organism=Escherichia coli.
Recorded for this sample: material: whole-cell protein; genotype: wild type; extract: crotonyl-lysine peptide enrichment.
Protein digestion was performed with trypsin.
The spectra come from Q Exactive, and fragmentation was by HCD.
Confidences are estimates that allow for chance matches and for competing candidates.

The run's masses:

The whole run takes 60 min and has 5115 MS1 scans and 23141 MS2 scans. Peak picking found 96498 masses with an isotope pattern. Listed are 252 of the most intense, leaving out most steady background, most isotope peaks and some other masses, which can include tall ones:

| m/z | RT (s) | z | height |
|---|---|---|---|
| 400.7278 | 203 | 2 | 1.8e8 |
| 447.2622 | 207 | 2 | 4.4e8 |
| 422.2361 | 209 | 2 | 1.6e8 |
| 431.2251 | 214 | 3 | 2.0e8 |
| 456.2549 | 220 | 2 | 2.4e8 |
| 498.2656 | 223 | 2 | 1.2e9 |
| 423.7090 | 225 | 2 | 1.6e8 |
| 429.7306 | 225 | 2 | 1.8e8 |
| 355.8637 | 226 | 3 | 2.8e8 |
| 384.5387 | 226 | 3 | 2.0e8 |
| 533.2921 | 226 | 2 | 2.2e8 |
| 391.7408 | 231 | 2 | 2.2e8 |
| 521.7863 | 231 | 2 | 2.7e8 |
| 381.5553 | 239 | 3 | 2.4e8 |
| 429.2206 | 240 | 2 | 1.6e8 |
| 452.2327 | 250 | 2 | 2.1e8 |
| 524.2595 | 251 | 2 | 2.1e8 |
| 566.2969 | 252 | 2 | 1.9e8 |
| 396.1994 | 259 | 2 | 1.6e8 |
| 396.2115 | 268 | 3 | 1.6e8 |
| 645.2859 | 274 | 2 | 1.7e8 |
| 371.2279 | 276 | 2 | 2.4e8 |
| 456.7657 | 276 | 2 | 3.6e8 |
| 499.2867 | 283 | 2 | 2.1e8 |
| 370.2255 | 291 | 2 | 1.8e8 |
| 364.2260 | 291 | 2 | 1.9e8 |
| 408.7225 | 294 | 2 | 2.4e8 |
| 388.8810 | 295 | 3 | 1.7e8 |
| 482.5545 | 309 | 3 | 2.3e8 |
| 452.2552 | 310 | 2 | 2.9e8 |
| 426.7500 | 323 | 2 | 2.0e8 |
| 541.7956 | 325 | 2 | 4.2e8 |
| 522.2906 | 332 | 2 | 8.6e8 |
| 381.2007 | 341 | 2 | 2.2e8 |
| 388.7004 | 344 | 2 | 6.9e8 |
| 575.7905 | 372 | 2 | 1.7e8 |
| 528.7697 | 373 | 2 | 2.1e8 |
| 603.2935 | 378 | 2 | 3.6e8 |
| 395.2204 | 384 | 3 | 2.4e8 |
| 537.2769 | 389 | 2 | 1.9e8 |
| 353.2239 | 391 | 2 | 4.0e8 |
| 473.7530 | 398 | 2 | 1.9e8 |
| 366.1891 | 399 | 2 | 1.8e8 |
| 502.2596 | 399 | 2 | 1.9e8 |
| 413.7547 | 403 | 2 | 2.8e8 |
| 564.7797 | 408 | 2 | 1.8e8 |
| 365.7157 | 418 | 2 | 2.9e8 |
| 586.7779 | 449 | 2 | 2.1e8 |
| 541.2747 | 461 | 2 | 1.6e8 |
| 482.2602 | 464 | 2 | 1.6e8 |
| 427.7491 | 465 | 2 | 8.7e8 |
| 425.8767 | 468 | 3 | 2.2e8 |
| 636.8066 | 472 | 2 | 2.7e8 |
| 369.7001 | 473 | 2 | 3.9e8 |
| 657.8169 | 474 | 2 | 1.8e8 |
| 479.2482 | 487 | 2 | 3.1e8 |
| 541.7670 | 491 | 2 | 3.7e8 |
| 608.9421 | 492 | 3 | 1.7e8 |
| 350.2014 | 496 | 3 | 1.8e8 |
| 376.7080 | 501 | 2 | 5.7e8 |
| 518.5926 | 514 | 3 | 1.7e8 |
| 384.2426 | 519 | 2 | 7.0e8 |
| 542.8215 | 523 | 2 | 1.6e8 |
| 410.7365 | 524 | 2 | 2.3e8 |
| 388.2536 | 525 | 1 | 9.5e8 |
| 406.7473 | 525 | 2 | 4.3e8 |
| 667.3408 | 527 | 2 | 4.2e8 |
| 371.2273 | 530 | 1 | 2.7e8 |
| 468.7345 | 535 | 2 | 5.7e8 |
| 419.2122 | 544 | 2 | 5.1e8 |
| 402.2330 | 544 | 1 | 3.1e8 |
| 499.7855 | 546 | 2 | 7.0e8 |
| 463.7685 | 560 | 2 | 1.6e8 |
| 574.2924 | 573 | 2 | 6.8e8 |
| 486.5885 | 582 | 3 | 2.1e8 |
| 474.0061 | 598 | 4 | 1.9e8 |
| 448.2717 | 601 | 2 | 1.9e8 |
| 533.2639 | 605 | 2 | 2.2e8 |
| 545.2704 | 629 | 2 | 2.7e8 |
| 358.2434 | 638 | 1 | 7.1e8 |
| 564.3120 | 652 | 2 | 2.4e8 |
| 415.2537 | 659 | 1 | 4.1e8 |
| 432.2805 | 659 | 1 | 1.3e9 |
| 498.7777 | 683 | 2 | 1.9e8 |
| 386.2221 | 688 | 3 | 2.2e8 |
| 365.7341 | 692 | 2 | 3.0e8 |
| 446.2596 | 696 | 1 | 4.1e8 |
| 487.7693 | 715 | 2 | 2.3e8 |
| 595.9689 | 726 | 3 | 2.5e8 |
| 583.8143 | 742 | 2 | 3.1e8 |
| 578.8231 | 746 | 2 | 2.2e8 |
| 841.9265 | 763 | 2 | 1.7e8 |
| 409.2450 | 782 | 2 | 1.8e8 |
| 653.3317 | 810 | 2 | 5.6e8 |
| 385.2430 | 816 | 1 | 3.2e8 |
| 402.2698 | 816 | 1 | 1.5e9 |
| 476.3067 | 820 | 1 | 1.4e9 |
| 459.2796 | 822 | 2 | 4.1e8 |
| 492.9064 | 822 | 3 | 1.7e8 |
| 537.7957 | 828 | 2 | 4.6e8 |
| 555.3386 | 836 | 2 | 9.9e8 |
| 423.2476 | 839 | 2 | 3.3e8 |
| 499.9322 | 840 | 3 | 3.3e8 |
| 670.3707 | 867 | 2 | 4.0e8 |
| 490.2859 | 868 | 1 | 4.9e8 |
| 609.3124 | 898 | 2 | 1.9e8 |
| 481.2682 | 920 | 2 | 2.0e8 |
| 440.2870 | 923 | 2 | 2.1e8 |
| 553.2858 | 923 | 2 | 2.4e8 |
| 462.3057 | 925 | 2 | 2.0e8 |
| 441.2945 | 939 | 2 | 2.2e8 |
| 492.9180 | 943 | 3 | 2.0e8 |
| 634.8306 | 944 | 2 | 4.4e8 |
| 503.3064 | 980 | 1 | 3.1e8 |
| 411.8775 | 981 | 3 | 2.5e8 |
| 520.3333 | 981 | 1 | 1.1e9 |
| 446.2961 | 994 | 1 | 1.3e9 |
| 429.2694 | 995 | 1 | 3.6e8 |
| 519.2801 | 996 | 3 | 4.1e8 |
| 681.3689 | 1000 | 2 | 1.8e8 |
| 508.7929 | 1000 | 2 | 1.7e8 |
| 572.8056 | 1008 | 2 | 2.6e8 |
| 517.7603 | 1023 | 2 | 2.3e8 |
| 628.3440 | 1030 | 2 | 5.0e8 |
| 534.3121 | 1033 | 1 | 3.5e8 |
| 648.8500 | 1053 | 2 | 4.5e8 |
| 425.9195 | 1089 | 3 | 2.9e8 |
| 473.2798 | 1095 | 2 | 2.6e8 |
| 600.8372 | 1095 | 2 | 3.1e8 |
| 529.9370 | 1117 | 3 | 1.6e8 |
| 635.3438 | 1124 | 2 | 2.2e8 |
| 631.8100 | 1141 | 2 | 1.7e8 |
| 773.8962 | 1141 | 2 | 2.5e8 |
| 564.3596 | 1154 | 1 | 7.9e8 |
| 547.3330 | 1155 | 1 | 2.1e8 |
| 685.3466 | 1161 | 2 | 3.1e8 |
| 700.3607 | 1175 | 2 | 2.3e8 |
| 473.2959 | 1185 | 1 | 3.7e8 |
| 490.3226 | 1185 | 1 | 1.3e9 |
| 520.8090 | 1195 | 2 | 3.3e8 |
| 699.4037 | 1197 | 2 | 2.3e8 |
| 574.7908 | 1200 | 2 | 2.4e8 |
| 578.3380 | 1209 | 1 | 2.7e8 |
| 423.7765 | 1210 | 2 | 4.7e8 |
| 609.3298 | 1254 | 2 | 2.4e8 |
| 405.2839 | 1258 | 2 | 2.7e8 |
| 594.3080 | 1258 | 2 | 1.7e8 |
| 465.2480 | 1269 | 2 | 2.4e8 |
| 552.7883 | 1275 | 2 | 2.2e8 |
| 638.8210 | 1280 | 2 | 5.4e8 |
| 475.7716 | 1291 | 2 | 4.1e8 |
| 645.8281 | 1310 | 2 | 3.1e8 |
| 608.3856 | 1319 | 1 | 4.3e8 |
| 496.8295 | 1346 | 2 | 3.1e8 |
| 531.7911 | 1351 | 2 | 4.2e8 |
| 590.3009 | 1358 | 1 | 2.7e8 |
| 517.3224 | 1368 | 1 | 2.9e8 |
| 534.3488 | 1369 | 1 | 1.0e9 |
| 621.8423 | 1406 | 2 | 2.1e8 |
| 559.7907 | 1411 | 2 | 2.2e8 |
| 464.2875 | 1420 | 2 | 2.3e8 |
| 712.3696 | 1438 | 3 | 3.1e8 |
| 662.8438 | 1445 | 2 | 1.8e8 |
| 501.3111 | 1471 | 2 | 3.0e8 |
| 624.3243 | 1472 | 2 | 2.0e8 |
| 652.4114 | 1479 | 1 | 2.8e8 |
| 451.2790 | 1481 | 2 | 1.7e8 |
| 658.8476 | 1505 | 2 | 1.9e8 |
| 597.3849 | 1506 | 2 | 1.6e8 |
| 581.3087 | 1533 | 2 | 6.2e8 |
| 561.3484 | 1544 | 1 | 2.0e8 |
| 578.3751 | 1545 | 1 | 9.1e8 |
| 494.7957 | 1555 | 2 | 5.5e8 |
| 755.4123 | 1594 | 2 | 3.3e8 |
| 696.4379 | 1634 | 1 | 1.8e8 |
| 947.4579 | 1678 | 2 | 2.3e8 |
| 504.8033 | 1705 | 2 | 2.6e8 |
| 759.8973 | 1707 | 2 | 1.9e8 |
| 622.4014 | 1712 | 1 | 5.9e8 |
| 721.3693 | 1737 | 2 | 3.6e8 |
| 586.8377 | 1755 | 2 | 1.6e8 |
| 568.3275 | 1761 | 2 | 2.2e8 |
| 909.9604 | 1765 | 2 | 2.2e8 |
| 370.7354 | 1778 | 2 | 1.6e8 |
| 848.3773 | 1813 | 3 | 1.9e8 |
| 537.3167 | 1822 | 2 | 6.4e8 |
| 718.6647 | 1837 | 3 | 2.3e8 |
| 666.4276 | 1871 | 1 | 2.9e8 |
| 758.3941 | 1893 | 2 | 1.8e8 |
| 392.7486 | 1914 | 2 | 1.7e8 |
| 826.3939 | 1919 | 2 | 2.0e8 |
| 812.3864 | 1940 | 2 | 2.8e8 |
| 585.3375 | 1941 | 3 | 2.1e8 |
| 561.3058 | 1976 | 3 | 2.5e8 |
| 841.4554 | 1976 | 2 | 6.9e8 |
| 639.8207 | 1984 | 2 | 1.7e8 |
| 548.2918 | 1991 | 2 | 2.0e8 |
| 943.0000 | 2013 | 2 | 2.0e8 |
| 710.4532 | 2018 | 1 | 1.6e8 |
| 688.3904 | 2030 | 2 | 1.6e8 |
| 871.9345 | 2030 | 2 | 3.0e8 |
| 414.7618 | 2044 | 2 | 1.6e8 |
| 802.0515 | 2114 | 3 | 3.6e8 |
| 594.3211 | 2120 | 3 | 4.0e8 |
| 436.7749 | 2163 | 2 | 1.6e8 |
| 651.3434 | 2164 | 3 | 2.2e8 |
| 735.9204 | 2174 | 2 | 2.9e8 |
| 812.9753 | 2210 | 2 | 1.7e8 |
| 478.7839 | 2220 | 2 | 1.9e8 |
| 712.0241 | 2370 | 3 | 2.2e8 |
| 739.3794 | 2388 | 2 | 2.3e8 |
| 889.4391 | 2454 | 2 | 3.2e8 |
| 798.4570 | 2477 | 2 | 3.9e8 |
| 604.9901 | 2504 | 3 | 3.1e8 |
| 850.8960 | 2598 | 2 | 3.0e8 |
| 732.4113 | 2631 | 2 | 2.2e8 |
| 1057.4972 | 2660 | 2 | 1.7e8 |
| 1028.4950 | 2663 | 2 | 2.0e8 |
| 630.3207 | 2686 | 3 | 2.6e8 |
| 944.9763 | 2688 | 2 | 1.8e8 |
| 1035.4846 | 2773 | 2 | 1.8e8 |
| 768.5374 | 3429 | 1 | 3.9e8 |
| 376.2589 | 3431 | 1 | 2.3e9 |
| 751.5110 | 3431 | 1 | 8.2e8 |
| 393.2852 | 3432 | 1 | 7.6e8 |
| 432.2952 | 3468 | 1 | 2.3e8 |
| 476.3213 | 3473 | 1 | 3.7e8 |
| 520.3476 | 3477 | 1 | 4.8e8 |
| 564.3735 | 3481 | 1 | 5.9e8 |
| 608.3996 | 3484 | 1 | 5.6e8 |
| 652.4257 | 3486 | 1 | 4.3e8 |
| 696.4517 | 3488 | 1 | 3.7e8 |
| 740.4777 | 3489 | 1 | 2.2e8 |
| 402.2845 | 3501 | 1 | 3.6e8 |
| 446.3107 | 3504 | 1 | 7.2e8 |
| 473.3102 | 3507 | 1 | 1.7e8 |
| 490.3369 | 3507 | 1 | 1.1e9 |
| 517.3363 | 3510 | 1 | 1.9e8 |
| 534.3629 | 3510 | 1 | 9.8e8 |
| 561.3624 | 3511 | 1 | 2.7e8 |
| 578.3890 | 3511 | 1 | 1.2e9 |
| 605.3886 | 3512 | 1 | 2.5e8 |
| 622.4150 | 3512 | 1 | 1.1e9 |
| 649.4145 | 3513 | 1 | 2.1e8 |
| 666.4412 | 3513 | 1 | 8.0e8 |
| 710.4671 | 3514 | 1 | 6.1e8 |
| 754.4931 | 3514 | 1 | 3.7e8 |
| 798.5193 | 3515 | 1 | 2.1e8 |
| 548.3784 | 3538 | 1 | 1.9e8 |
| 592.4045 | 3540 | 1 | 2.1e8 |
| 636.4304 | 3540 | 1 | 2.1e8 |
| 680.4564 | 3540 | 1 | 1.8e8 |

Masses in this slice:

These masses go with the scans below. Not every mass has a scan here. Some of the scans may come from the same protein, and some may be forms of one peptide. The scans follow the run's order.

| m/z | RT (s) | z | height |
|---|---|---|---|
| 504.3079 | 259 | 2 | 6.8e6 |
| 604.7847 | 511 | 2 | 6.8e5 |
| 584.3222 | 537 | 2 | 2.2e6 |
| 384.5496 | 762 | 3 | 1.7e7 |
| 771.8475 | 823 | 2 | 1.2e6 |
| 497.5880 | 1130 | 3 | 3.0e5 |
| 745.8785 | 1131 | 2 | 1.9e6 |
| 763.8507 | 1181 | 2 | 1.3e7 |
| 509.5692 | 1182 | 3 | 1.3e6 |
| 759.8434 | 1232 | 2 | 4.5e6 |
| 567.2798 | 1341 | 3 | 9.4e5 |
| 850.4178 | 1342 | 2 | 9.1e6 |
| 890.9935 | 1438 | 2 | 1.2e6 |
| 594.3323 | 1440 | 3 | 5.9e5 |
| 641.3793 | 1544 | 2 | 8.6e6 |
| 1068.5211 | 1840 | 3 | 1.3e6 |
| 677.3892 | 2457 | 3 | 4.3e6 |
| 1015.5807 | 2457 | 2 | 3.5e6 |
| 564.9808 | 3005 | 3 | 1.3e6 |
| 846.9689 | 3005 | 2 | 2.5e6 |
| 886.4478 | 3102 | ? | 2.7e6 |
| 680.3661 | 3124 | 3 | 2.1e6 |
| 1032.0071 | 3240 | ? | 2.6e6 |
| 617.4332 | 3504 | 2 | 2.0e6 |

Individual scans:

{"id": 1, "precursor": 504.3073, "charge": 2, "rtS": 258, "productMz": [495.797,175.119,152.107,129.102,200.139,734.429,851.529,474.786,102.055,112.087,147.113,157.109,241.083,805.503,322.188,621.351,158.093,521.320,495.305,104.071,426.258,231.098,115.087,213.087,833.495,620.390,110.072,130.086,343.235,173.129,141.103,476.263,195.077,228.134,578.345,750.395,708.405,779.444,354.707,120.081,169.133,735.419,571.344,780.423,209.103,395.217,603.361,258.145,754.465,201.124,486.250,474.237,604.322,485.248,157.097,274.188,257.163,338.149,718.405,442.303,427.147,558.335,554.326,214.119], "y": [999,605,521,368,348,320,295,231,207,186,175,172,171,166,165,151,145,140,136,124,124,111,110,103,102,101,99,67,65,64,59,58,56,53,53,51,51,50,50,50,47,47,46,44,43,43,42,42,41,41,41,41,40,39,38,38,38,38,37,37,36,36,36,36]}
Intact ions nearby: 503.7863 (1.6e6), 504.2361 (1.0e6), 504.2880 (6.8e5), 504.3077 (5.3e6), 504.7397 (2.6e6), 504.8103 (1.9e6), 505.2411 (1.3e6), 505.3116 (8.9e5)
Annotated peaks:
| m/z | ion |
|---|---|
| 175.12 | y1 +R |
| 274.19 | y2 +V |
| 558.34 | y5 +AVN |
| 754.47 | y6 +K(+68.03) |
| 426.26 | y7(2+) +P |
| 521.32 | b4 |
| 620.39 | b5 +V |
| 734.43 | b6 +N |
| 833.50 | b7 +V |
| 157.11 | y1-H2O |
| 158.09 | y1-NH3 |
| 257.16 | y2-NH3 |
| 603.36 | b5-NH3 |
| 805.50 | a7 |
| 495.31 | precursor-H2O(2+) |
| 495.80 | precursor-NH3(2+) |
| 112.09 | immonium R-NH3 |
Suggested sequence: RPK(+68.03)AVNVR (99%)
Source protein: UDP-N-acetylglucosamine 1-carboxyvinyltransferase (murA, P0A749)

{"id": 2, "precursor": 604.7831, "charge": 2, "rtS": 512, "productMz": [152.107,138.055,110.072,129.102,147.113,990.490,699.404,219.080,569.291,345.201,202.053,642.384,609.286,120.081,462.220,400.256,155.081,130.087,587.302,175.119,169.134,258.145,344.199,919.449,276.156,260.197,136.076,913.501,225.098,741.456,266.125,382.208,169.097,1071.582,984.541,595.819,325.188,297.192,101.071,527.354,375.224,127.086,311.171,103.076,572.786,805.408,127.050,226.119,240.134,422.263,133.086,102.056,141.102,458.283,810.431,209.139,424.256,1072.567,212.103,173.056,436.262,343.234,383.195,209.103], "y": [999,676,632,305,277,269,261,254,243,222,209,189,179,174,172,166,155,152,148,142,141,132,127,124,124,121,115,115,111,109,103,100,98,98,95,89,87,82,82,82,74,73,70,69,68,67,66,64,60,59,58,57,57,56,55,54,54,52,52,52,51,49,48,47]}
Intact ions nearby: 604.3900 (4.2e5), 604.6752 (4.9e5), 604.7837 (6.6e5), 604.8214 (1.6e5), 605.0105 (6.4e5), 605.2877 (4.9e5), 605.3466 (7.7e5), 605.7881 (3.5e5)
Annotated peaks:
| m/z | ion |
|---|---|
| 147.11 | y1 +K |
| 276.16 | y2 +E |
| 462.22 | y4 +GE |
| 609.29 | y5 +F |
| 805.41 | y6 +K(+68.03) |
| 919.45 | y7 +N |
| 990.49 | y8 +A |
| 219.08 | b2 +AM(+15.99) |
| 129.10 | y1-H2O |
| 130.09 | y1-NH3 |
| 258.15 | y2-H2O |
| 155.08 | b2-CH4SO |
| 226.12 | b3-CH4SO |
| 572.79 | precursor-CH4SO(2+) |
| 382.21 | internal ANK(+68.03) |
| 102.06 | immonium E |
| 120.08 | immonium F |
Suggested sequence: AM(+15.99)ANK(+68.03)FGEEK (99%)
Source protein: Sulfurtransferase TusE (tusE, Q8XD82)

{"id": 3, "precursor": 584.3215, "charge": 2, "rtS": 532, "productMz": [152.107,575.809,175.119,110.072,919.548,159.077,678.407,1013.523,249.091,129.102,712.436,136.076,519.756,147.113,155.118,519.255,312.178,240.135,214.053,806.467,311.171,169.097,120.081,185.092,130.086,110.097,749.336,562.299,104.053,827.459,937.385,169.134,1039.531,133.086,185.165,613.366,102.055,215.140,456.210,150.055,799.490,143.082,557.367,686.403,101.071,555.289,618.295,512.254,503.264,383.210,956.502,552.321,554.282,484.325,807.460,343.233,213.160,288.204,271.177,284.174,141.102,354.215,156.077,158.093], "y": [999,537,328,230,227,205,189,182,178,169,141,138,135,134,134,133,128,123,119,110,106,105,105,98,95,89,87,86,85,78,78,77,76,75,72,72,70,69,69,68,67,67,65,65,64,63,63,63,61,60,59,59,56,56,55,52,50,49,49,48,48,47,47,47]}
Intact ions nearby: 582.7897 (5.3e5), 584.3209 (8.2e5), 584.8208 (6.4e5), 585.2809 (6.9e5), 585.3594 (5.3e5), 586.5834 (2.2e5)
Annotated peaks:
| m/z | ion |
|---|---|
| 175.12 | y1 +R |
| 312.18 | y2 +H |
| 678.41 | y5 +GK(+68.03)L |
| 806.47 | y6 +Q |
| 919.55 | y7 +L |
| 249.09 | b2 +TM(+15.99) |
| 158.09 | y1-NH3 |
| 185.09 | b2-CH4SO |
| 552.32 | precursor-CH4SO(2+) |
| 575.81 | precursor-NH3(2+) |
| 101.07 | immonium Q |
| 104.05 | immonium M |
| 110.07 | immonium H |
Suggested sequence: TM(+15.99)LQGK(+68.03)LHR (99%)
Source protein: Aspartate 1-decarboxylase (panD, P0A792)

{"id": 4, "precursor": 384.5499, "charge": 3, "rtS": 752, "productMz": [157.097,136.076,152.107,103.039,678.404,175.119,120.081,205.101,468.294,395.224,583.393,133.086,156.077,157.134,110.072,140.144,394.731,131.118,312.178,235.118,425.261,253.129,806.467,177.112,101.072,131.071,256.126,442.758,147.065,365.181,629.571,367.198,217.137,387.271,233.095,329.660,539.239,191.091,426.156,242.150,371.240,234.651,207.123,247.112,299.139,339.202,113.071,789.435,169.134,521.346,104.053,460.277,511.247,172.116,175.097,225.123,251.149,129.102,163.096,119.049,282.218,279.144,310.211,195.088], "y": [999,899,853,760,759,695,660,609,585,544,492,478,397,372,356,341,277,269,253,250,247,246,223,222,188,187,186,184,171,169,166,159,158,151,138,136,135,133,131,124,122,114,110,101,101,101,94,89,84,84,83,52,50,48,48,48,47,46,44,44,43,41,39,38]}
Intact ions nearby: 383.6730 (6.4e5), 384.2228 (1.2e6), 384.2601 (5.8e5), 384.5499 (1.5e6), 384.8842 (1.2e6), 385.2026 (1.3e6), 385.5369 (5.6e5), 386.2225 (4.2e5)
Against scan 3, the neutral mass is about 16.00 Da lighter. Shared peaks include scan 3's y1, y2, y5 and y6. Shifted by that mass: scan 3's b2 to 233.10.
Annotated peaks:
| m/z | ion |
|---|---|
| 175.12 | y1 +R |
| 312.18 | y2 +H |
| 425.26 | y3 +L |
| 678.40 | y5 +GK(+68.03) |
| 806.47 | y6 +Q |
| 460.28 | y7(2+) +L |
| 233.10 | b2 +TM |
| 789.44 | y6-NH3 |
| 395.22 | y6-NH3(2+) |
| 205.10 | a2 |
| 101.07 | immonium Q |
| 104.05 | immonium M |
| 110.07 | immonium H |
Suggested sequence: TMLQGK(+68.03)LHR (99%)
Source protein: Aspartate 1-decarboxylase (panD, P0A792)

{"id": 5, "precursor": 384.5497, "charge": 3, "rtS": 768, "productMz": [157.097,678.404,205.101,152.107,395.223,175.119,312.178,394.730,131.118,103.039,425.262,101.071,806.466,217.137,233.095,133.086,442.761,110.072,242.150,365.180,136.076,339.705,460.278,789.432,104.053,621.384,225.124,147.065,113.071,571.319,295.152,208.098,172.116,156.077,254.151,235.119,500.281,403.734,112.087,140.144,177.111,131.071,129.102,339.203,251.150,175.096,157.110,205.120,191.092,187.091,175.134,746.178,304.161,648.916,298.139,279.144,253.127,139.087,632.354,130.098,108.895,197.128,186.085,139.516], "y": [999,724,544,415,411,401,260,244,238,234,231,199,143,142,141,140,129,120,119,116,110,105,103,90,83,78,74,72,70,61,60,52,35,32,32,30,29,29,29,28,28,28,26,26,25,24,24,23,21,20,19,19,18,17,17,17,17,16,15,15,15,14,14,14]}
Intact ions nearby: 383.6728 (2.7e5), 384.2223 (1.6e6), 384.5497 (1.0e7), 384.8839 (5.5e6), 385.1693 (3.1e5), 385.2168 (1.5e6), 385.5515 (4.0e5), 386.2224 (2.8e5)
The same precursor as scan 4 and at about the same time. The peaks in common include scan 4's b2, y1, y2, y3, y5, y6 and y7(2+).
Annotated peaks:
| m/z | ion |
|---|---|
| 175.12 | y1 +R |
| 312.18 | y2 +H |
| 425.26 | y3 +L |
| 621.38 | y4 +K(+68.03) |
| 678.40 | y5 +G |
| 339.71 | y5(2+) |
| 806.47 | y6 +Q |
| 403.73 | y6(2+) |
| 460.28 | y7(2+) +L |
| 233.10 | b2 +TM |
| 157.11 | y1-H2O |
| 295.15 | y2-NH3 |
| 789.43 | y6-NH3 |
| 395.22 | y6-NH3(2+) |
| 205.10 | a2 |
| 186.09 | internal QG |
| 242.15 | internal LQ |
| 251.15 | internal LH |
| 254.15 | internal GK(+68.03) |
| 101.07 | immonium Q |
| 104.05 | immonium M |
| 110.07 | immonium H |
| 112.09 | immonium R-NH3 |
Suggested sequence: TMLQGK(+68.03)LHR (99%)
Source protein: Aspartate 1-decarboxylase (panD, P0A792)

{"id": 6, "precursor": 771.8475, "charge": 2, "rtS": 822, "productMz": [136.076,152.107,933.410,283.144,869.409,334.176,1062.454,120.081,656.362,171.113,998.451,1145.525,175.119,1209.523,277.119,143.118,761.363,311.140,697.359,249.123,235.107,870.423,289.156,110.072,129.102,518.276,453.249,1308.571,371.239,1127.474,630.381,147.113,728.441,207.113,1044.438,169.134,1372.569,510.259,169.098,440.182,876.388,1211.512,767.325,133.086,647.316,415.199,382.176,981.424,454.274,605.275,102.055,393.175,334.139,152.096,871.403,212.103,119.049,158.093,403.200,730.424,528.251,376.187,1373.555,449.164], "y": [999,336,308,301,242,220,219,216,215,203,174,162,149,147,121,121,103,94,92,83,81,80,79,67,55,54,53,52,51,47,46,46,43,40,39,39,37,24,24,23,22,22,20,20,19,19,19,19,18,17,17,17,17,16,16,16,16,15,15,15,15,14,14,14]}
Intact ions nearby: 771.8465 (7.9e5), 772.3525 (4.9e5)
Annotated peaks:
| m/z | ion |
|---|---|
| 175.12 | y1 +R |
| 371.24 | y2 +K(+68.03) |
| 518.28 | y3 +M(+15.99) |
| 647.32 | y4 +E |
| 761.36 | y5 +N |
| 876.39 | y6 +D |
| 933.41 | y7 +G |
| 1062.45 | y8 +E |
| 1209.52 | y9 +F |
| 171.11 | b2 +VA |
| 334.18 | b3 +Y |
| 158.09 | y1-NH3 |
| 697.36 | y5-CH4SO |
| 869.41 | y7-CH4SO |
| 998.45 | y8-CH4SO |
| 1044.44 | y8-H2O |
| 1145.53 | y9-CH4SO |
| 143.12 | a2 |
| 207.11 | internal AY-CO |
| 235.11 | internal AY |
| 249.12 | internal FE-CO |
| 277.12 | internal FE |
| 283.14 | internal YF-CO |
| 311.14 | internal YF |
| 334.14 | internal FEG |
| 382.18 | internal AYF |
| 440.18 | internal YFE |
| 449.16 | internal FEGD |
| 102.06 | immonium E |
| 120.08 | immonium F |
| 136.08 | immonium Y |
Suggested sequence: VAYFEGDNEM(+15.99)K(+68.03)R (90%)
Source protein: Aspartate 1-decarboxylase (panD, P0A792)

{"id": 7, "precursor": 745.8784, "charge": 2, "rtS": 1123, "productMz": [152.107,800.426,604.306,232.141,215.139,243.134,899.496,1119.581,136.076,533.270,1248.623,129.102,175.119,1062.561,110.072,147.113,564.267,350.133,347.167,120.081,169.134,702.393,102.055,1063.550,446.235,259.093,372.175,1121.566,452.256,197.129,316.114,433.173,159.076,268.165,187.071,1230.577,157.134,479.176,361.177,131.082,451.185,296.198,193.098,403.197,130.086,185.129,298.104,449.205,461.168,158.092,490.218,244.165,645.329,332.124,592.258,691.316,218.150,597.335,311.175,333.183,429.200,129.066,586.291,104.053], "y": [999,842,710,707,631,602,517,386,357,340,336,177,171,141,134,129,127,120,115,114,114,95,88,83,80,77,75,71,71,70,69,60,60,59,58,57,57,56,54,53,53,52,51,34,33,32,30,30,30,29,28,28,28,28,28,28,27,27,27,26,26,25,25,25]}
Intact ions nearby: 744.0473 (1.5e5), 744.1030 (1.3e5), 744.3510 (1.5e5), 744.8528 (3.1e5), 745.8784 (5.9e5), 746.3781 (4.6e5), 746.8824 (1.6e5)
Annotated peaks:
| m/z | ion |
|---|---|
| 175.12 | y1 +R |
| 232.14 | y2 +G |
| 347.17 | y3 +D |
| 446.24 | y4 +V |
| 533.27 | y5 +S |
| 604.31 | y6 +A |
| 800.43 | y7 +K(+68.03) |
| 899.50 | y8 +V |
| 1062.56 | y9 +Y |
| 1119.58 | y10 +G |
| 1248.62 | y11 +E |
| 243.13 | b2 +LE |
| 372.18 | b3 +E |
| 429.20 | b4 +G |
| 592.26 | b5 +Y |
| 158.09 | y1-NH3 |
| 586.29 | y6-H2O |
| 215.14 | a2 |
| 564.27 | a5 |
| 131.08 | internal AS-CO |
| 159.08 | internal AS |
| 187.07 | internal EG |
| 259.09 | internal EE |
| 268.17 | internal K(+68.03)A |
| 296.20 | internal VK(+68.03) |
| 298.10 | internal EEG-H2O |
| 316.11 | internal EEG |
| 332.12 | internal EGY-H2O |
| 350.13 | internal EGY |
| 449.21 | internal EGYV |
| 479.18 | internal EEGY |
| 102.06 | immonium E |
| 136.08 | immonium Y |
Suggested sequence: LEEGYVK(+68.03)ASVDGR (99%)
Source protein: UDP-N-acetylglucosamine 1-carboxyvinyltransferase (murA, P0A749)

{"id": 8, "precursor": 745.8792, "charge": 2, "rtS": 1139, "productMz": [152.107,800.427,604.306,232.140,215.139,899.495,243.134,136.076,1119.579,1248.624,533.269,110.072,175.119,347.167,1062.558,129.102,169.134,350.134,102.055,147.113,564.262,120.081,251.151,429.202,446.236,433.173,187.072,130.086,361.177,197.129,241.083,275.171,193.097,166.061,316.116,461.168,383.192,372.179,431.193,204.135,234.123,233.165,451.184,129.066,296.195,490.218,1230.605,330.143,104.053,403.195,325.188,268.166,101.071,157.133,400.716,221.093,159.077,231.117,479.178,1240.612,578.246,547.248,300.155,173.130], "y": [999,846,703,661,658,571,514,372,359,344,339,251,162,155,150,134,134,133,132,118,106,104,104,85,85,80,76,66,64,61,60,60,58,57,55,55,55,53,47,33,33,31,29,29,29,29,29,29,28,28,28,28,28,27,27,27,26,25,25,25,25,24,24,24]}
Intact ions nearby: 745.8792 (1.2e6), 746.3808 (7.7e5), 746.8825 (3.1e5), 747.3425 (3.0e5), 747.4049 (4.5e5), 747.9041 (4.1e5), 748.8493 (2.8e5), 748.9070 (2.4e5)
The same precursor as scan 7 and at about the same time. The peaks in common include scan 7's y4, y5, y6, y7, y8, y9, y10 and y11.
Annotated peaks:
| m/z | ion |
|---|---|
| 175.12 | y1 +R |
| 232.14 | y2 +G |
| 347.17 | y3 +D |
| 446.24 | y4 +V |
| 533.27 | y5 +S |
| 604.31 | y6 +A |
| 800.43 | y7 +K(+68.03) |
| 400.72 | y7(2+) |
| 899.50 | y8 +V |
| 1062.56 | y9 +Y |
| 1119.58 | y10 +G |
| 1248.62 | y11 +E |
| 243.13 | b2 +LE |
| 372.18 | b3 +E |
| 429.20 | b4 +G |
| 330.14 | y3-NH3 |
| 1230.61 | y11-H2O |
| 215.14 | a2 |
| 159.08 | internal AS |
| 187.07 | internal EG |
| 193.10 | internal GY-CO |
| 221.09 | internal GY |
| 268.17 | internal K(+68.03)A |
| 296.20 | internal VK(+68.03) |
| 316.12 | internal EEG |
| 350.13 | internal EGY |
| 479.18 | internal EEGY |
| 102.06 | immonium E |
| 136.08 | immonium Y |
Suggested sequence: LEEGYVK(+68.03)ASVDGR (99%)
Source protein: UDP-N-acetylglucosamine 1-carboxyvinyltransferase (murA, P0A749)

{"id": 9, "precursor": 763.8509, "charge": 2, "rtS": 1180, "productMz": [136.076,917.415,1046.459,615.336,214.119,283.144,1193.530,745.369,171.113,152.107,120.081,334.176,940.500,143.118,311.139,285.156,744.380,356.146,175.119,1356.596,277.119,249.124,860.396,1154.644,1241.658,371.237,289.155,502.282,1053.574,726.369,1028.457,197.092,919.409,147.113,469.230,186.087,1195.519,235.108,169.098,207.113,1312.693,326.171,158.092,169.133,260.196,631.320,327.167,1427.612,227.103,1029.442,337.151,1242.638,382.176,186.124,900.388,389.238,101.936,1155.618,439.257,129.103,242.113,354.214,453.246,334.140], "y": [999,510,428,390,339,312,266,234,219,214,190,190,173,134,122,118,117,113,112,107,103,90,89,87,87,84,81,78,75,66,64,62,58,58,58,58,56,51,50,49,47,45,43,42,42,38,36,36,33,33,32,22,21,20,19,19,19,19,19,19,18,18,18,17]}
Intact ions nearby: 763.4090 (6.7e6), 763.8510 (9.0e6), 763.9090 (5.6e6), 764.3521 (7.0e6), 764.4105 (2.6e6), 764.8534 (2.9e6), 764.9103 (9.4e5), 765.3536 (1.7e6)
Compared with scan 6, this peptide measures about 15.99 Da lighter. Shared peaks include scan 6's b2, b3, y1 and y2. Shifted by that mass: that scan's y3 to 502.28, y4 to 631.32, y5 to 745.37, y6 to 860.40, y7 to 917.42.
Annotated peaks:
| m/z | ion |
|---|---|
| 175.12 | y1 +R |
| 371.24 | y2 +K(+68.03) |
| 502.28 | y3 +M |
| 631.32 | y4 +E |
| 745.37 | y5 +N |
| 860.40 | y6 +D |
| 917.42 | y7 +G |
| 1046.46 | y8 +E |
| 1193.53 | y9 +F |
| 1356.60 | y10 +Y |
| 1427.61 | y11 +A |
| 171.11 | b2 +VA |
| 334.18 | b3 +Y |
| 158.09 | y1-NH3 |
| 354.21 | y2-NH3 |
| 900.39 | y7-NH3 |
| 1028.46 | y8-H2O |
| 1029.44 | y8-NH3 |
| 143.12 | a2 |
| 207.11 | internal AY-CO |
| 235.11 | internal AY |
| 249.12 | internal FE-CO |
| 277.12 | internal FE |
| 283.14 | internal YF-CO |
| 311.14 | internal YF |
| 334.14 | internal FEG |
| 382.18 | internal AYF |
| 120.08 | immonium F |
| 136.08 | immonium Y |
Suggested sequence: VAYFEGDNEMK(+68.03)R (90%)
Source protein: Aspartate 1-decarboxylase (panD, P0A792)

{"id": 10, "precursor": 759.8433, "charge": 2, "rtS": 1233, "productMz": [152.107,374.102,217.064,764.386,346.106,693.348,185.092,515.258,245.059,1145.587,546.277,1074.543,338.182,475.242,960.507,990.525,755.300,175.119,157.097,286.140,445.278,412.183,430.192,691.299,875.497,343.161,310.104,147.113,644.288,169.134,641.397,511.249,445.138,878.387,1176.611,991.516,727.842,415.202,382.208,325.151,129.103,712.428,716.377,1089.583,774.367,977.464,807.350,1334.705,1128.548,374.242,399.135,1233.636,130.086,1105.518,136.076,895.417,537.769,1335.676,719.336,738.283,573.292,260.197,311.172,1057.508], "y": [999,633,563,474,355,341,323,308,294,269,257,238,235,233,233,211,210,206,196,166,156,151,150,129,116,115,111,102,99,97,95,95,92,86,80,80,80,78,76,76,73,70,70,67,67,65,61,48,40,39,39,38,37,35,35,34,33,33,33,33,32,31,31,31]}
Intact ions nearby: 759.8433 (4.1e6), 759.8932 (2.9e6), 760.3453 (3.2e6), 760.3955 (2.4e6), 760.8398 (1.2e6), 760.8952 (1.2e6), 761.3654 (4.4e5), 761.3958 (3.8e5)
Annotated peaks: no ion series assigned
Suggested sequence: no confident match

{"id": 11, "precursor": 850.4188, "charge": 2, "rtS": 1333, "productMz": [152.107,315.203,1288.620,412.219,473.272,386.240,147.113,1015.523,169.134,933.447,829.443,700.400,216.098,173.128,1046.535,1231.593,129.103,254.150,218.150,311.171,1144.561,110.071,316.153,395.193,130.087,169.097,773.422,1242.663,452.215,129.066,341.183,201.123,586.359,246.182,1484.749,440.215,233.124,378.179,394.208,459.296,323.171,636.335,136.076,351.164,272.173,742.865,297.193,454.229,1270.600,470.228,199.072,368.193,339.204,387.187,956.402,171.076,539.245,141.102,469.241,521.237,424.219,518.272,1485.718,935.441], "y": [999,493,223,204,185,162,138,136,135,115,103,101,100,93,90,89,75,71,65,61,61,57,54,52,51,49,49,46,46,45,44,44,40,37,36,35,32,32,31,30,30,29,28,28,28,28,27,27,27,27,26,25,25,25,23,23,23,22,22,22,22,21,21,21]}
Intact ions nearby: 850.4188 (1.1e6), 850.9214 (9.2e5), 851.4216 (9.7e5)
Annotated peaks:
| m/z | ion |
|---|---|
| 147.11 | y1 +K |
| 218.15 | y2 +A |
| 315.20 | y3 +P |
| 386.24 | y4 +A |
| 473.27 | y5 +S |
| 586.36 | y6 +L |
| 700.40 | y7 +N |
| 829.44 | y8 +E |
| 1015.52 | y9 +W |
| 1144.56 | y10 +E |
| 1231.59 | y11 +S |
| 1288.62 | y12 +G |
| 1484.75 | y13 +K(+68.03) |
| 216.10 | b2 +TN |
| 412.22 | b3 +K(+68.03) |
| 469.24 | b4 +G |
| 129.10 | y1-H2O |
| 130.09 | y1-NH3 |
| 201.12 | y2-NH3 |
| 297.19 | y3-H2O |
| 1270.60 | y12-H2O |
| 199.07 | b2-NH3 |
| 394.21 | b3-H2O |
| 395.19 | b3-NH3 |
| 452.22 | b4-NH3 |
| 539.25 | b5-NH3 |
| 141.10 | internal AP-CO |
| 169.10 | internal AP |
| 254.15 | internal K(+68.03)G |
| 311.17 | internal NK(+68.03) |
| 323.17 | internal K(+68.03)GS-H2O |
| 341.18 | internal K(+68.03)GS |
| 368.19 | internal NK(+68.03)G |
| 470.23 | internal K(+68.03)GSE |
Suggested sequence: TNK(+68.03)GSEWENLSAPAK (99%)
Source protein: Protein-export membrane protein SecG (secG, P0AGA1)

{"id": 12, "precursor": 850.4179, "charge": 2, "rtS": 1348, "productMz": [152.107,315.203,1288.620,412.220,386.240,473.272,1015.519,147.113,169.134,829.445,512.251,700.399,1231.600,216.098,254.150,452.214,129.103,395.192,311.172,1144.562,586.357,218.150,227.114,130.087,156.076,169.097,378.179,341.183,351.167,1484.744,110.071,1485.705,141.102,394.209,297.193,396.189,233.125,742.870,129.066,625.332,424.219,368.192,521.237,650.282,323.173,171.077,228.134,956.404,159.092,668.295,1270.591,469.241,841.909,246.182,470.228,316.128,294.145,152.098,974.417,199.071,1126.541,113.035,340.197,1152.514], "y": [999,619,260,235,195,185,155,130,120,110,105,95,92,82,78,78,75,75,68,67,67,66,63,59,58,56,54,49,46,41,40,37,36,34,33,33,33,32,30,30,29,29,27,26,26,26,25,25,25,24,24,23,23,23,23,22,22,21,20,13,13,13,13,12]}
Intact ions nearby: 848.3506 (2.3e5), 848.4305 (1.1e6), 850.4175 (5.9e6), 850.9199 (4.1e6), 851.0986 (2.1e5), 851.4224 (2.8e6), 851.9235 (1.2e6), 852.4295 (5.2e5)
The same precursor as scan 11 and at about the same time. Recurring here: scan 11's y6, y7, y8, y9, y10, y11, y12 and y13.
Annotated peaks:
| m/z | ion |
|---|---|
| 147.11 | y1 +K |
| 218.15 | y2 +A |
| 315.20 | y3 +P |
| 386.24 | y4 +A |
| 473.27 | y5 +S |
| 586.36 | y6 +L |
| 700.40 | y7 +N |
| 829.45 | y8 +E |
| 1015.52 | y9 +W |
| 1144.56 | y10 +E |
| 1231.60 | y11 +S |
| 1288.62 | y12 +G |
| 1484.74 | y13 +K(+68.03) |
| 742.87 | y13(2+) |
| 216.10 | b2 +TN |
| 412.22 | b3 +K(+68.03) |
| 469.24 | b4 +G |
| 129.10 | y1-H2O |
| 130.09 | y1-NH3 |
| 297.19 | y3-H2O |
| 199.07 | b2-NH3 |
| 394.21 | b3-H2O |
| 395.19 | b3-NH3 |
| 452.21 | b4-NH3 |
| 668.30 | b6-NH3 |
| 841.91 | precursor-NH3(2+) |
| 141.10 | internal AP-CO |
| 169.10 | internal AP |
| 228.13 | internal NL |
| 254.15 | internal K(+68.03)G |
| 311.17 | internal NK(+68.03) |
| 316.13 | internal EW |
| 323.17 | internal K(+68.03)GS-H2O |
| 341.18 | internal K(+68.03)GS |
| 368.19 | internal NK(+68.03)G |
| 470.23 | internal K(+68.03)GSE |
| 159.09 | immonium W |
Suggested sequence: TNK(+68.03)GSEWENLSAPAK (99%)
Source protein: Protein-export membrane protein SecG (secG, P0AGA1)

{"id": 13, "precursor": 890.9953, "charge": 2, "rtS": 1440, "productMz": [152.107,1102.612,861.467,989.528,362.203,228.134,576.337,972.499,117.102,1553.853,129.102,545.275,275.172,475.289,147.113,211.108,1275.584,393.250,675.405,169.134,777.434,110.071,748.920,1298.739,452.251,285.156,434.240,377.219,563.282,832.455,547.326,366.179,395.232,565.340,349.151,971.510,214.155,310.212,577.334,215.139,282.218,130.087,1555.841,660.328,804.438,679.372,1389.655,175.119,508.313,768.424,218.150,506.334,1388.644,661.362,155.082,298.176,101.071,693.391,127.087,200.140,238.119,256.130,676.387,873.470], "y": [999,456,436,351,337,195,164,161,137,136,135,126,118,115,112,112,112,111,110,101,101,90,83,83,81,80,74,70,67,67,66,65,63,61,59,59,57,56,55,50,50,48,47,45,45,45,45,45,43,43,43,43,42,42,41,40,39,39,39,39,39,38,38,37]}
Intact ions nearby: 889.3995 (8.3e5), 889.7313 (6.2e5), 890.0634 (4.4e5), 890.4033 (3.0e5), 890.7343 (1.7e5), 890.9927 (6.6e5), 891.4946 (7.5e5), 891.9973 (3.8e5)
Annotated peaks:
| m/z | ion |
|---|---|
| 147.11 | y1 +K |
| 218.15 | y2 +A |
| 275.17 | y3 +G |
| 362.20 | y4 +S |
| 475.29 | y5 +I |
| 576.34 | y6 +T |
| 675.41 | y7 +V |
| 861.47 | y9 +GE |
| 989.53 | y10 +Q |
| 1102.61 | y11 +L |
| 1298.74 | y12 +K(+68.03) |
| 748.92 | y14(2+) +PT |
| 1553.85 | y15 +G |
| 777.43 | y15(2+) |
| 228.13 | b2 +VQ |
| 285.16 | b3 +G |
| 679.37 | b6 +PTK(+68.03) |
| 129.10 | y1-H2O |
| 130.09 | y1-NH3 |
| 971.51 | y10-H2O |
| 972.50 | y10-NH3 |
| 768.42 | y15-H2O(2+) |
| 832.46 | y16-H2O(2+) |
| 211.11 | b2-NH3 |
| 661.36 | b6-H2O |
| 452.25 | b8-NH3(2+) |
| 200.14 | a2 |
| 127.09 | internal GP-CO |
| 155.08 | internal GP |
| 215.14 | internal TI |
| 238.12 | internal GPT-H2O |
| 256.13 | internal GPT |
| 282.22 | internal K(+68.03)L-CO |
| 298.18 | internal TK(+68.03) |
| 310.21 | internal K(+68.03)L |
| 377.22 | internal PTK(+68.03)-H2O |
| 395.23 | internal PTK(+68.03) |
| 508.31 | internal PTK(+68.03)L |
| 693.39 | internal PTK(+68.03)LQG |
| 101.07 | immonium Q |
Suggested sequence: VQGPTK(+68.03)LQGEVTISGAK (99%)
Source protein: UDP-N-acetylglucosamine 1-carboxyvinyltransferase (murA, P0A749)

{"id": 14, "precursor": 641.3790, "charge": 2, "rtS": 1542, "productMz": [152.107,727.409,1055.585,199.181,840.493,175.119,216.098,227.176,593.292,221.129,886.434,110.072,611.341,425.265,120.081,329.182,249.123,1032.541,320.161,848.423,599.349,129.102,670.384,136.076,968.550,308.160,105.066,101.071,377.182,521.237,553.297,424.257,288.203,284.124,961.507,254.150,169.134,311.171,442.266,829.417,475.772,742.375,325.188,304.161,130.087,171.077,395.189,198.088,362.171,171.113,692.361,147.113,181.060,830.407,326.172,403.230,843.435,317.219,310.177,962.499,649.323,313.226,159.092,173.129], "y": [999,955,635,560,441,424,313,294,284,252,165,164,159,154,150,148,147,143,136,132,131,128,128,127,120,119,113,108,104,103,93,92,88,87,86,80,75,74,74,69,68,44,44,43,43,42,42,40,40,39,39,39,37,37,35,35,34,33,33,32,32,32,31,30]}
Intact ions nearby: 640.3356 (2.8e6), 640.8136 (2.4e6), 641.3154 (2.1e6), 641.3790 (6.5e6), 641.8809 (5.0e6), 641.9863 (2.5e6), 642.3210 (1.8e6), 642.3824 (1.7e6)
Annotated peaks:
| m/z | ion |
|---|---|
| 175.12 | y1 +R |
| 304.16 | y2 +E |
| 403.23 | y3 +V |
| 599.35 | y4 +K(+68.03) |
| 670.38 | y5 +A |
| 727.41 | y6 +G |
| 840.49 | y7 +L |
| 968.55 | y8 +Q |
| 1055.59 | y9 +S |
| 227.18 | b2 +LL |
| 442.27 | b4 +SQ |
| 475.77 | y8-H2O(2+) |
| 424.26 | b4-H2O |
| 199.18 | a2 |
| 171.11 | internal LG |
| 198.09 | internal SQ-H2O |
| 216.10 | internal SQ |
| 311.17 | internal LSQ-H2O |
| 325.19 | internal GAK(+68.03) |
| 329.18 | internal LSQ |
| 101.07 | immonium Q |
Suggested sequence: LLSQLGAK(+68.03)VER (99%)
Source protein: UDP-N-acetylglucosamine 1-carboxyvinyltransferase (murA, P0A749)

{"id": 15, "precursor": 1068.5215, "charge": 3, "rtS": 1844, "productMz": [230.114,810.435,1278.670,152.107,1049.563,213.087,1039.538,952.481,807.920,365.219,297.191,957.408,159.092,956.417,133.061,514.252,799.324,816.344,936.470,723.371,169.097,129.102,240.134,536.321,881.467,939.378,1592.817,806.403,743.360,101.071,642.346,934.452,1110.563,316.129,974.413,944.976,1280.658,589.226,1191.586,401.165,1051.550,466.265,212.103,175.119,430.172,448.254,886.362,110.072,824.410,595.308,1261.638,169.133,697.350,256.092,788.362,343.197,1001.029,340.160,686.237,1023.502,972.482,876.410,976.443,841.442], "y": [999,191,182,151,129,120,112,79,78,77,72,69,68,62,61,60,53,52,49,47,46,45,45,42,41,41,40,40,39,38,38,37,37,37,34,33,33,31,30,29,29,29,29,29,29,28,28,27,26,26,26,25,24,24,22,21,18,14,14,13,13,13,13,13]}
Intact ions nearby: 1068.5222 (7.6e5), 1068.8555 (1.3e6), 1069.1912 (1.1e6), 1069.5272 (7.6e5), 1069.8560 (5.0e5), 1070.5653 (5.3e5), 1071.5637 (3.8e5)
Annotated peaks:
| m/z | ion |
|---|---|
| 133.06 | y1 +N |
| 230.11 | y2 +P |
| 343.20 | y3 +I |
| 743.36 | y7 |
| 1039.54 | y10 +PAK |
| 1110.56 | y11 +A |
| 1278.67 | y13 +PA |
| 589.23 | b5 |
| 816.34 | b7 +NL |
| 974.41 | b9 +SA |
| 212.10 | y2-H2O |
| 213.09 | y2-NH3 |
| 1261.64 | y13-NH3 |
| 256.09 | b3-H2O |
| 686.24 | b6-NH3 |
| 799.32 | b7-NH3 |
| 886.36 | b8-NH3 |
| 956.42 | b9-H2O |
| 957.41 | b9-NH3 |
| 788.36 | a7 |
| 169.10 | internal AP |
| 240.13 | internal APA |
| 297.19 | internal PAK |
| 316.13 | internal EW |
| 365.22 | internal PAK(+68.03) |
| 401.17 | internal PTSD |
| 430.17 | internal WEN |
| 466.27 | internal PAK(+68.03)T |
| 514.25 | internal PTSDI |
| 536.32 | internal PAAPAK |
| 595.31 | internal PAK(+68.03)TE |
| 723.37 | internal PAK(+68.03)TEQ |
| 101.07 | immonium Q |
| 159.09 | immonium W |
Suggested sequence: GSEWENLSAPAK(+68.03)TEQTQPAAPAKPTSDIPN (90%)
Source protein: Protein-export membrane protein SecG (secG, P0AGA1)

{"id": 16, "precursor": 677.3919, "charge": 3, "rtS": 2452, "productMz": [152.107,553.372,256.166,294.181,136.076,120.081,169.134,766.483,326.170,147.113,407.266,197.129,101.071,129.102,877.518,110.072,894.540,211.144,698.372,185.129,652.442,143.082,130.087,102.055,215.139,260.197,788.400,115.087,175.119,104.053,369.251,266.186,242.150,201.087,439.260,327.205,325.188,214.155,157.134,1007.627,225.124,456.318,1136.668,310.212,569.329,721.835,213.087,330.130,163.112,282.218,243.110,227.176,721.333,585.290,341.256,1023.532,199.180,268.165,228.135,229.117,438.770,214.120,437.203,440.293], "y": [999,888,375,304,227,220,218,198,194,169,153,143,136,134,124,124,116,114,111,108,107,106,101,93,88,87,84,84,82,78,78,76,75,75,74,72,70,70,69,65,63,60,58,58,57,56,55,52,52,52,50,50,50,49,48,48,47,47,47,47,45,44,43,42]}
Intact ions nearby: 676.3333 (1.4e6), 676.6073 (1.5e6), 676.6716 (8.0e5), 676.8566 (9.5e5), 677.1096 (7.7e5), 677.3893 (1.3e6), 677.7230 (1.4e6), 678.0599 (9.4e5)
Annotated peaks:
| m/z | ion |
|---|---|
| 147.11 | y1 +K |
| 260.20 | y2 +L |
| 456.32 | y3 +K(+68.03) |
| 553.37 | y4 +P |
| 652.44 | y5 +V |
| 766.48 | y6 +N |
| 894.54 | y7 +Q |
| 1007.63 | y8 +I |
| 1136.67 | y9 +E |
| 143.08 | b2 +AA |
| 256.17 | b3 +L |
| 369.25 | b4 +L |
| 569.33 | b6 +AE |
| 698.37 | b7 +E |
| 1023.53 | b10 +PVE |
| 129.10 | y1-H2O |
| 130.09 | y1-NH3 |
| 877.52 | y7-NH3 |
| 439.26 | y7-NH3(2+) |
| 115.09 | a2 |
| 341.26 | a4 |
| 326.17 | internal EPV |
| 330.13 | internal AEE |
| 407.27 | internal PK(+68.03)L |
| 101.07 | immonium Q |
| 102.06 | immonium E |
Suggested sequence: AALLAEEPVEIQNVPK(+68.03)LK (90%)
Source protein: UDP-N-acetylglucosamine 1-carboxyvinyltransferase (murA, P0A749)

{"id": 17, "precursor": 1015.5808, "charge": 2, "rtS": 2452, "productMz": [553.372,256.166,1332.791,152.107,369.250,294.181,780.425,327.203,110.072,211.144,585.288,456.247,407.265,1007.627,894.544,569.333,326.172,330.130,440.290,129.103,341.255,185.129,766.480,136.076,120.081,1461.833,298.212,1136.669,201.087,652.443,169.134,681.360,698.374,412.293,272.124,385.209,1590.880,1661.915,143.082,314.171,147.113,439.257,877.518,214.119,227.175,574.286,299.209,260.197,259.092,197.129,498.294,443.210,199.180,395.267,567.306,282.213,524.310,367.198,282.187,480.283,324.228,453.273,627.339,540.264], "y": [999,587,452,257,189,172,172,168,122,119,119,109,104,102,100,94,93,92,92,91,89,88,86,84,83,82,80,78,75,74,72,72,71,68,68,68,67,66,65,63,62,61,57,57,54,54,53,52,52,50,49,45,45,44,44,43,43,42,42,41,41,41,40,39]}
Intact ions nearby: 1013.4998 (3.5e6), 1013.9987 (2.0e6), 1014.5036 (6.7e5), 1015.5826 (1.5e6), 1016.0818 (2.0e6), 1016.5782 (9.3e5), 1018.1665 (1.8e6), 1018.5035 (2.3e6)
The same neutral mass as scan 16, at another charge and at about the same time. Recurring here: scan 16's y1, y2, y4, y5, y6, y7, y8 and y9.
Annotated peaks:
| m/z | ion |
|---|---|
| 147.11 | y1 +K |
| 260.20 | y2 +L |
| 553.37 | y4 +PK(+68.03) |
| 652.44 | y5 +V |
| 766.48 | y6 +N |
| 894.54 | y7 +Q |
| 1007.63 | y8 +I |
| 1136.67 | y9 +E |
| 1332.79 | y11 +PV |
| 1461.83 | y12 +E |
| 1590.88 | y13 +E |
| 1661.92 | y14 +A |
| 143.08 | b2 +AA |
| 256.17 | b3 +L |
| 369.25 | b4 +L |
| 440.29 | b5 +A |
| 569.33 | b6 +E |
| 698.37 | b7 +E |
| 129.10 | y1-H2O |
| 877.52 | y7-NH3 |
| 341.26 | a4 |
| 412.29 | a5 |
| 169.13 | internal PV-CO |
| 185.13 | internal AL |
| 197.13 | internal PV |
| 199.18 | internal LL-CO |
| 201.09 | internal AE |
| 214.12 | internal NV |
| 227.18 | internal LL |
| 259.09 | internal EE |
| 294.18 | internal PK(+68.03) |
| 298.21 | internal ALL |
| 314.17 | internal LAE |
| 326.17 | internal EPV |
| 330.13 | internal AEE |
| 407.27 | internal PK(+68.03)L |
| 439.26 | internal PVEI |
| 681.36 | internal PVEIQN |
Suggested sequence: AALLAEEPVEIQNVPK(+68.03)LK (90%)
Source protein: UDP-N-acetylglucosamine 1-carboxyvinyltransferase (murA, P0A749)

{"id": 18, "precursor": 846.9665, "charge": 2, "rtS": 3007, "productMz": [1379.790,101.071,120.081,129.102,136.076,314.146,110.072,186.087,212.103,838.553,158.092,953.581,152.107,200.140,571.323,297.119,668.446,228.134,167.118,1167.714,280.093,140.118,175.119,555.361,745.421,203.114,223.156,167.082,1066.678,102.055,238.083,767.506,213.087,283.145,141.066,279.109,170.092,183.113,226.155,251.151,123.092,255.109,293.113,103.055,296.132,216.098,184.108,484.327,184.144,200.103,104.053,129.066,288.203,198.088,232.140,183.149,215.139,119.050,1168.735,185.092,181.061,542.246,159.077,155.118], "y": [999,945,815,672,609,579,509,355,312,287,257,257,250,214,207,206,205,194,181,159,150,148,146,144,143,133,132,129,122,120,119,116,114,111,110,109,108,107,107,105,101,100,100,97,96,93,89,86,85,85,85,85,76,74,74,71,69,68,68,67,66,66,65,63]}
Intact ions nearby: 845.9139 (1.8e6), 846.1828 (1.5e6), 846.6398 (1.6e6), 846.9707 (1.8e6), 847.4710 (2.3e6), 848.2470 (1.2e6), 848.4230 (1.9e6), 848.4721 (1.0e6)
Annotated peaks:
| m/z | ion |
|---|---|
| 175.12 | y1 +R |
| 288.20 | y2 +L |
| 484.33 | y3 +K(+68.03) |
| 555.36 | y4 +A |
| 668.45 | y5 +L |
| 838.55 | y7 +AV |
| 953.58 | y8 +D |
| 1167.71 | y10 +TL |
| 1379.79 | y12 +PD |
| 186.09 | b2 +NA |
| 314.15 | b3 +Q |
| 745.42 | y13-H2O(2+) |
| 296.13 | b3-H2O |
| 297.12 | b3-NH3 |
| 158.09 | a2 |
| 542.25 | internal PDTLD |
| 101.07 | immonium Q |
Suggested sequence: NAQPDTLDAVLAK(+68.03)LR (99%)
Source protein: UDP-N-acetylglucosamine 1-carboxyvinyltransferase (murA, P0A749)

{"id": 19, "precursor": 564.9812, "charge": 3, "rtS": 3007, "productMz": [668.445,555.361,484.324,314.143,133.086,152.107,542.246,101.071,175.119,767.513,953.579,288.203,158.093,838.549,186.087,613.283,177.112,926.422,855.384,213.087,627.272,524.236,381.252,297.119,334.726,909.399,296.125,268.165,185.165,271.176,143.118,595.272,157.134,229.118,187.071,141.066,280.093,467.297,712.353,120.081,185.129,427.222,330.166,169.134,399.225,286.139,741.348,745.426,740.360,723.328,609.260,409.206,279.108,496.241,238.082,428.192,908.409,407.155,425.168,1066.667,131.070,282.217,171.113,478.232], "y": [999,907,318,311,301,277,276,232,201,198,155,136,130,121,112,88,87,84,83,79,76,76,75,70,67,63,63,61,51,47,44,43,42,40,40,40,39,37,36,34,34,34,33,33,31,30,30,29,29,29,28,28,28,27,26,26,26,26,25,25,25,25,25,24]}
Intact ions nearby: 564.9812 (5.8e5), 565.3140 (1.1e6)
The same neutral mass as scan 18, at another charge and at about the same time. Recurring here: that scan's b3, y1, y2, y3, y4, y5, y7 and y8.
Annotated peaks:
| m/z | ion |
|---|---|
| 175.12 | y1 +R |
| 288.20 | y2 +L |
| 484.32 | y3 +K(+68.03) |
| 555.36 | y4 +A |
| 668.45 | y5 +L |
| 334.73 | y5(2+) |
| 767.51 | y6 +V |
| 838.55 | y7 +A |
| 953.58 | y8 +D |
| 1066.67 | y9 +L |
| 186.09 | b2 +NA |
| 314.14 | b3 +Q |
| 627.27 | b6 +PDT |
| 740.36 | b7 +L |
| 855.38 | b8 +D |
| 926.42 | b9 +A |
| 271.18 | y2-NH3 |
| 467.30 | y3-NH3 |
| 745.43 | y13-H2O(2+) |
| 297.12 | b3-NH3 |
| 609.26 | b6-H2O |
| 723.33 | b7-NH3 |
| 908.41 | b9-H2O |
| 909.40 | b9-NH3 |
| 158.09 | a2 |
| 143.12 | internal AV-CO |
| 157.13 | internal LA-CO |
| 171.11 | internal AV |
| 185.13 | internal LA |
| 187.07 | internal DA |
| 213.09 | internal PD |
| 229.12 | internal LD |
| 268.17 | internal AK(+68.03) |
| 286.14 | internal DAV |
| 330.17 | internal DTL |
| 381.25 | internal LAK(+68.03) |
| 399.23 | internal LDAV |
| 542.25 | internal PDTLD |
| 613.28 | internal PDTLDA |
| 101.07 | immonium Q |
Suggested sequence: NAQPDTLDAVLAK(+68.03)LR (99%)
Source protein: UDP-N-acetylglucosamine 1-carboxyvinyltransferase (murA, P0A749)

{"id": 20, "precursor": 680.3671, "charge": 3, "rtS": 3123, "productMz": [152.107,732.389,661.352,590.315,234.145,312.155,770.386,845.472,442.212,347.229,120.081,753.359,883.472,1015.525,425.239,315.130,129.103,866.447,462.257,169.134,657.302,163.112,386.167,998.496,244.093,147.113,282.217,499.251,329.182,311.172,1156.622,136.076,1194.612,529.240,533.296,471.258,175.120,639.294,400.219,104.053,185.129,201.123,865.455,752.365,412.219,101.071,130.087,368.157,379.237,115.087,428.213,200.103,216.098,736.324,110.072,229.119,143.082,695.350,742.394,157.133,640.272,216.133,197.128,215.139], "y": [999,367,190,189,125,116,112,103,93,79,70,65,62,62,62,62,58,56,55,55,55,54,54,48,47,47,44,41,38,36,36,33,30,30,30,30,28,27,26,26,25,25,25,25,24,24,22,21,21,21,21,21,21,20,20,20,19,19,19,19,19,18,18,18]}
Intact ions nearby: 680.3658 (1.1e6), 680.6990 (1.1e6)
Annotated peaks: no ion series assigned
Suggested sequence: unassigned

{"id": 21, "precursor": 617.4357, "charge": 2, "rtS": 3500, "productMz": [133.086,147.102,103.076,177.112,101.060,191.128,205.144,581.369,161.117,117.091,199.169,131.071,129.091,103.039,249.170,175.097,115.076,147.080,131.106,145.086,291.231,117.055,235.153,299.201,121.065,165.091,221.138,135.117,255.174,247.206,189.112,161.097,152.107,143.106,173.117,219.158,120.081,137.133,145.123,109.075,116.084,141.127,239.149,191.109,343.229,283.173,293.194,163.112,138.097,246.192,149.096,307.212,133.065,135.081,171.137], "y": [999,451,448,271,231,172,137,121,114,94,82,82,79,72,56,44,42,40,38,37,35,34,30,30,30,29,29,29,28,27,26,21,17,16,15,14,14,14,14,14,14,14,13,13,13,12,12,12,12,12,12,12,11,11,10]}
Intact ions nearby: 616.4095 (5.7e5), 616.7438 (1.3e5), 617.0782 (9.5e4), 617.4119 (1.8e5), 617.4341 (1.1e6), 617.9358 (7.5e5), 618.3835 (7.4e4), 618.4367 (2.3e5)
Annotated peaks: no ion series assigned
Suggested sequence: none found

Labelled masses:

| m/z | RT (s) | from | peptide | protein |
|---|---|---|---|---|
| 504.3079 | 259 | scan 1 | RPK(+68.03)AVNVR | murA |
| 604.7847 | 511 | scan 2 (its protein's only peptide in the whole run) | AM(+15.99)ANK(+68.03)FGEEK | tusE (rests on one peptide) |
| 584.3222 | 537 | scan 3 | TM(+15.99)LQGK(+68.03)LHR | panD |
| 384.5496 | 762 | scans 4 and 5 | TMLQGK(+68.03)LHR | panD |
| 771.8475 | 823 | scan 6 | VAYFEGDNEM(+15.99)K(+68.03)R | panD |
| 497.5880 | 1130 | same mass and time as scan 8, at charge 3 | LEEGYVK(+68.03)ASVDGR | murA |
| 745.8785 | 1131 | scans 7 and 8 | LEEGYVK(+68.03)ASVDGR | murA |
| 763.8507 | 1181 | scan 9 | VAYFEGDNEMK(+68.03)R | panD |
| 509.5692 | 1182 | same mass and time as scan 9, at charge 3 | VAYFEGDNEMK(+68.03)R | panD |
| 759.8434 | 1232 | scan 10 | unassigned | - |
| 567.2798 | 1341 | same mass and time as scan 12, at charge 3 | TNK(+68.03)GSEWENLSAPAK | secG |
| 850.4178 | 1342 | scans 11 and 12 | TNK(+68.03)GSEWENLSAPAK | secG |
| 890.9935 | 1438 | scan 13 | VQGPTK(+68.03)LQGEVTISGAK | murA |
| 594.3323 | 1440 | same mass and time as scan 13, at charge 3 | VQGPTK(+68.03)LQGEVTISGAK | murA |
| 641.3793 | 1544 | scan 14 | LLSQLGAK(+68.03)VER | murA |
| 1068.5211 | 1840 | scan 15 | GSEWENLSAPAK(+68.03)TEQTQPAAPAKPTSDIPN | secG |
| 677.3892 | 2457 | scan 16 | AALLAEEPVEIQNVPK(+68.03)LK | murA |
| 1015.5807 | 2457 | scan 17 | AALLAEEPVEIQNVPK(+68.03)LK | murA |
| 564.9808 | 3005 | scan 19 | NAQPDTLDAVLAK(+68.03)LR | murA |
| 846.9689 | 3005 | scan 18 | NAQPDTLDAVLAK(+68.03)LR | murA |
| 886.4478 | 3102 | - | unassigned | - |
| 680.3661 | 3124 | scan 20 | unassigned | - |
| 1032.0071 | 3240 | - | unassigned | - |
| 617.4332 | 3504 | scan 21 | unassigned | - |

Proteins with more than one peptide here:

- Scans 1, 7, 8, 13, 14, 16, 17, 18 and 19: 6 peptides of UDP-N-acetylglucosamine 1-carboxyvinyltransferase (murA, P0A749). These scans cover residues 6-22, 31-48, 56-66, 138-150, 253-267 and 288-295 of its 419 residues.
- Scans 3, 4, 5, 6 and 9: 2 peptides of Aspartate 1-decarboxylase (panD, P0A792). These scans cover residues 4-12 and 105-116 of its 126 residues.
- Scans 11, 12 and 15: 2 peptides of Protein-export membrane protein SecG (secG, P0AGA1). These scans cover residues 78-110 of its 110 residues.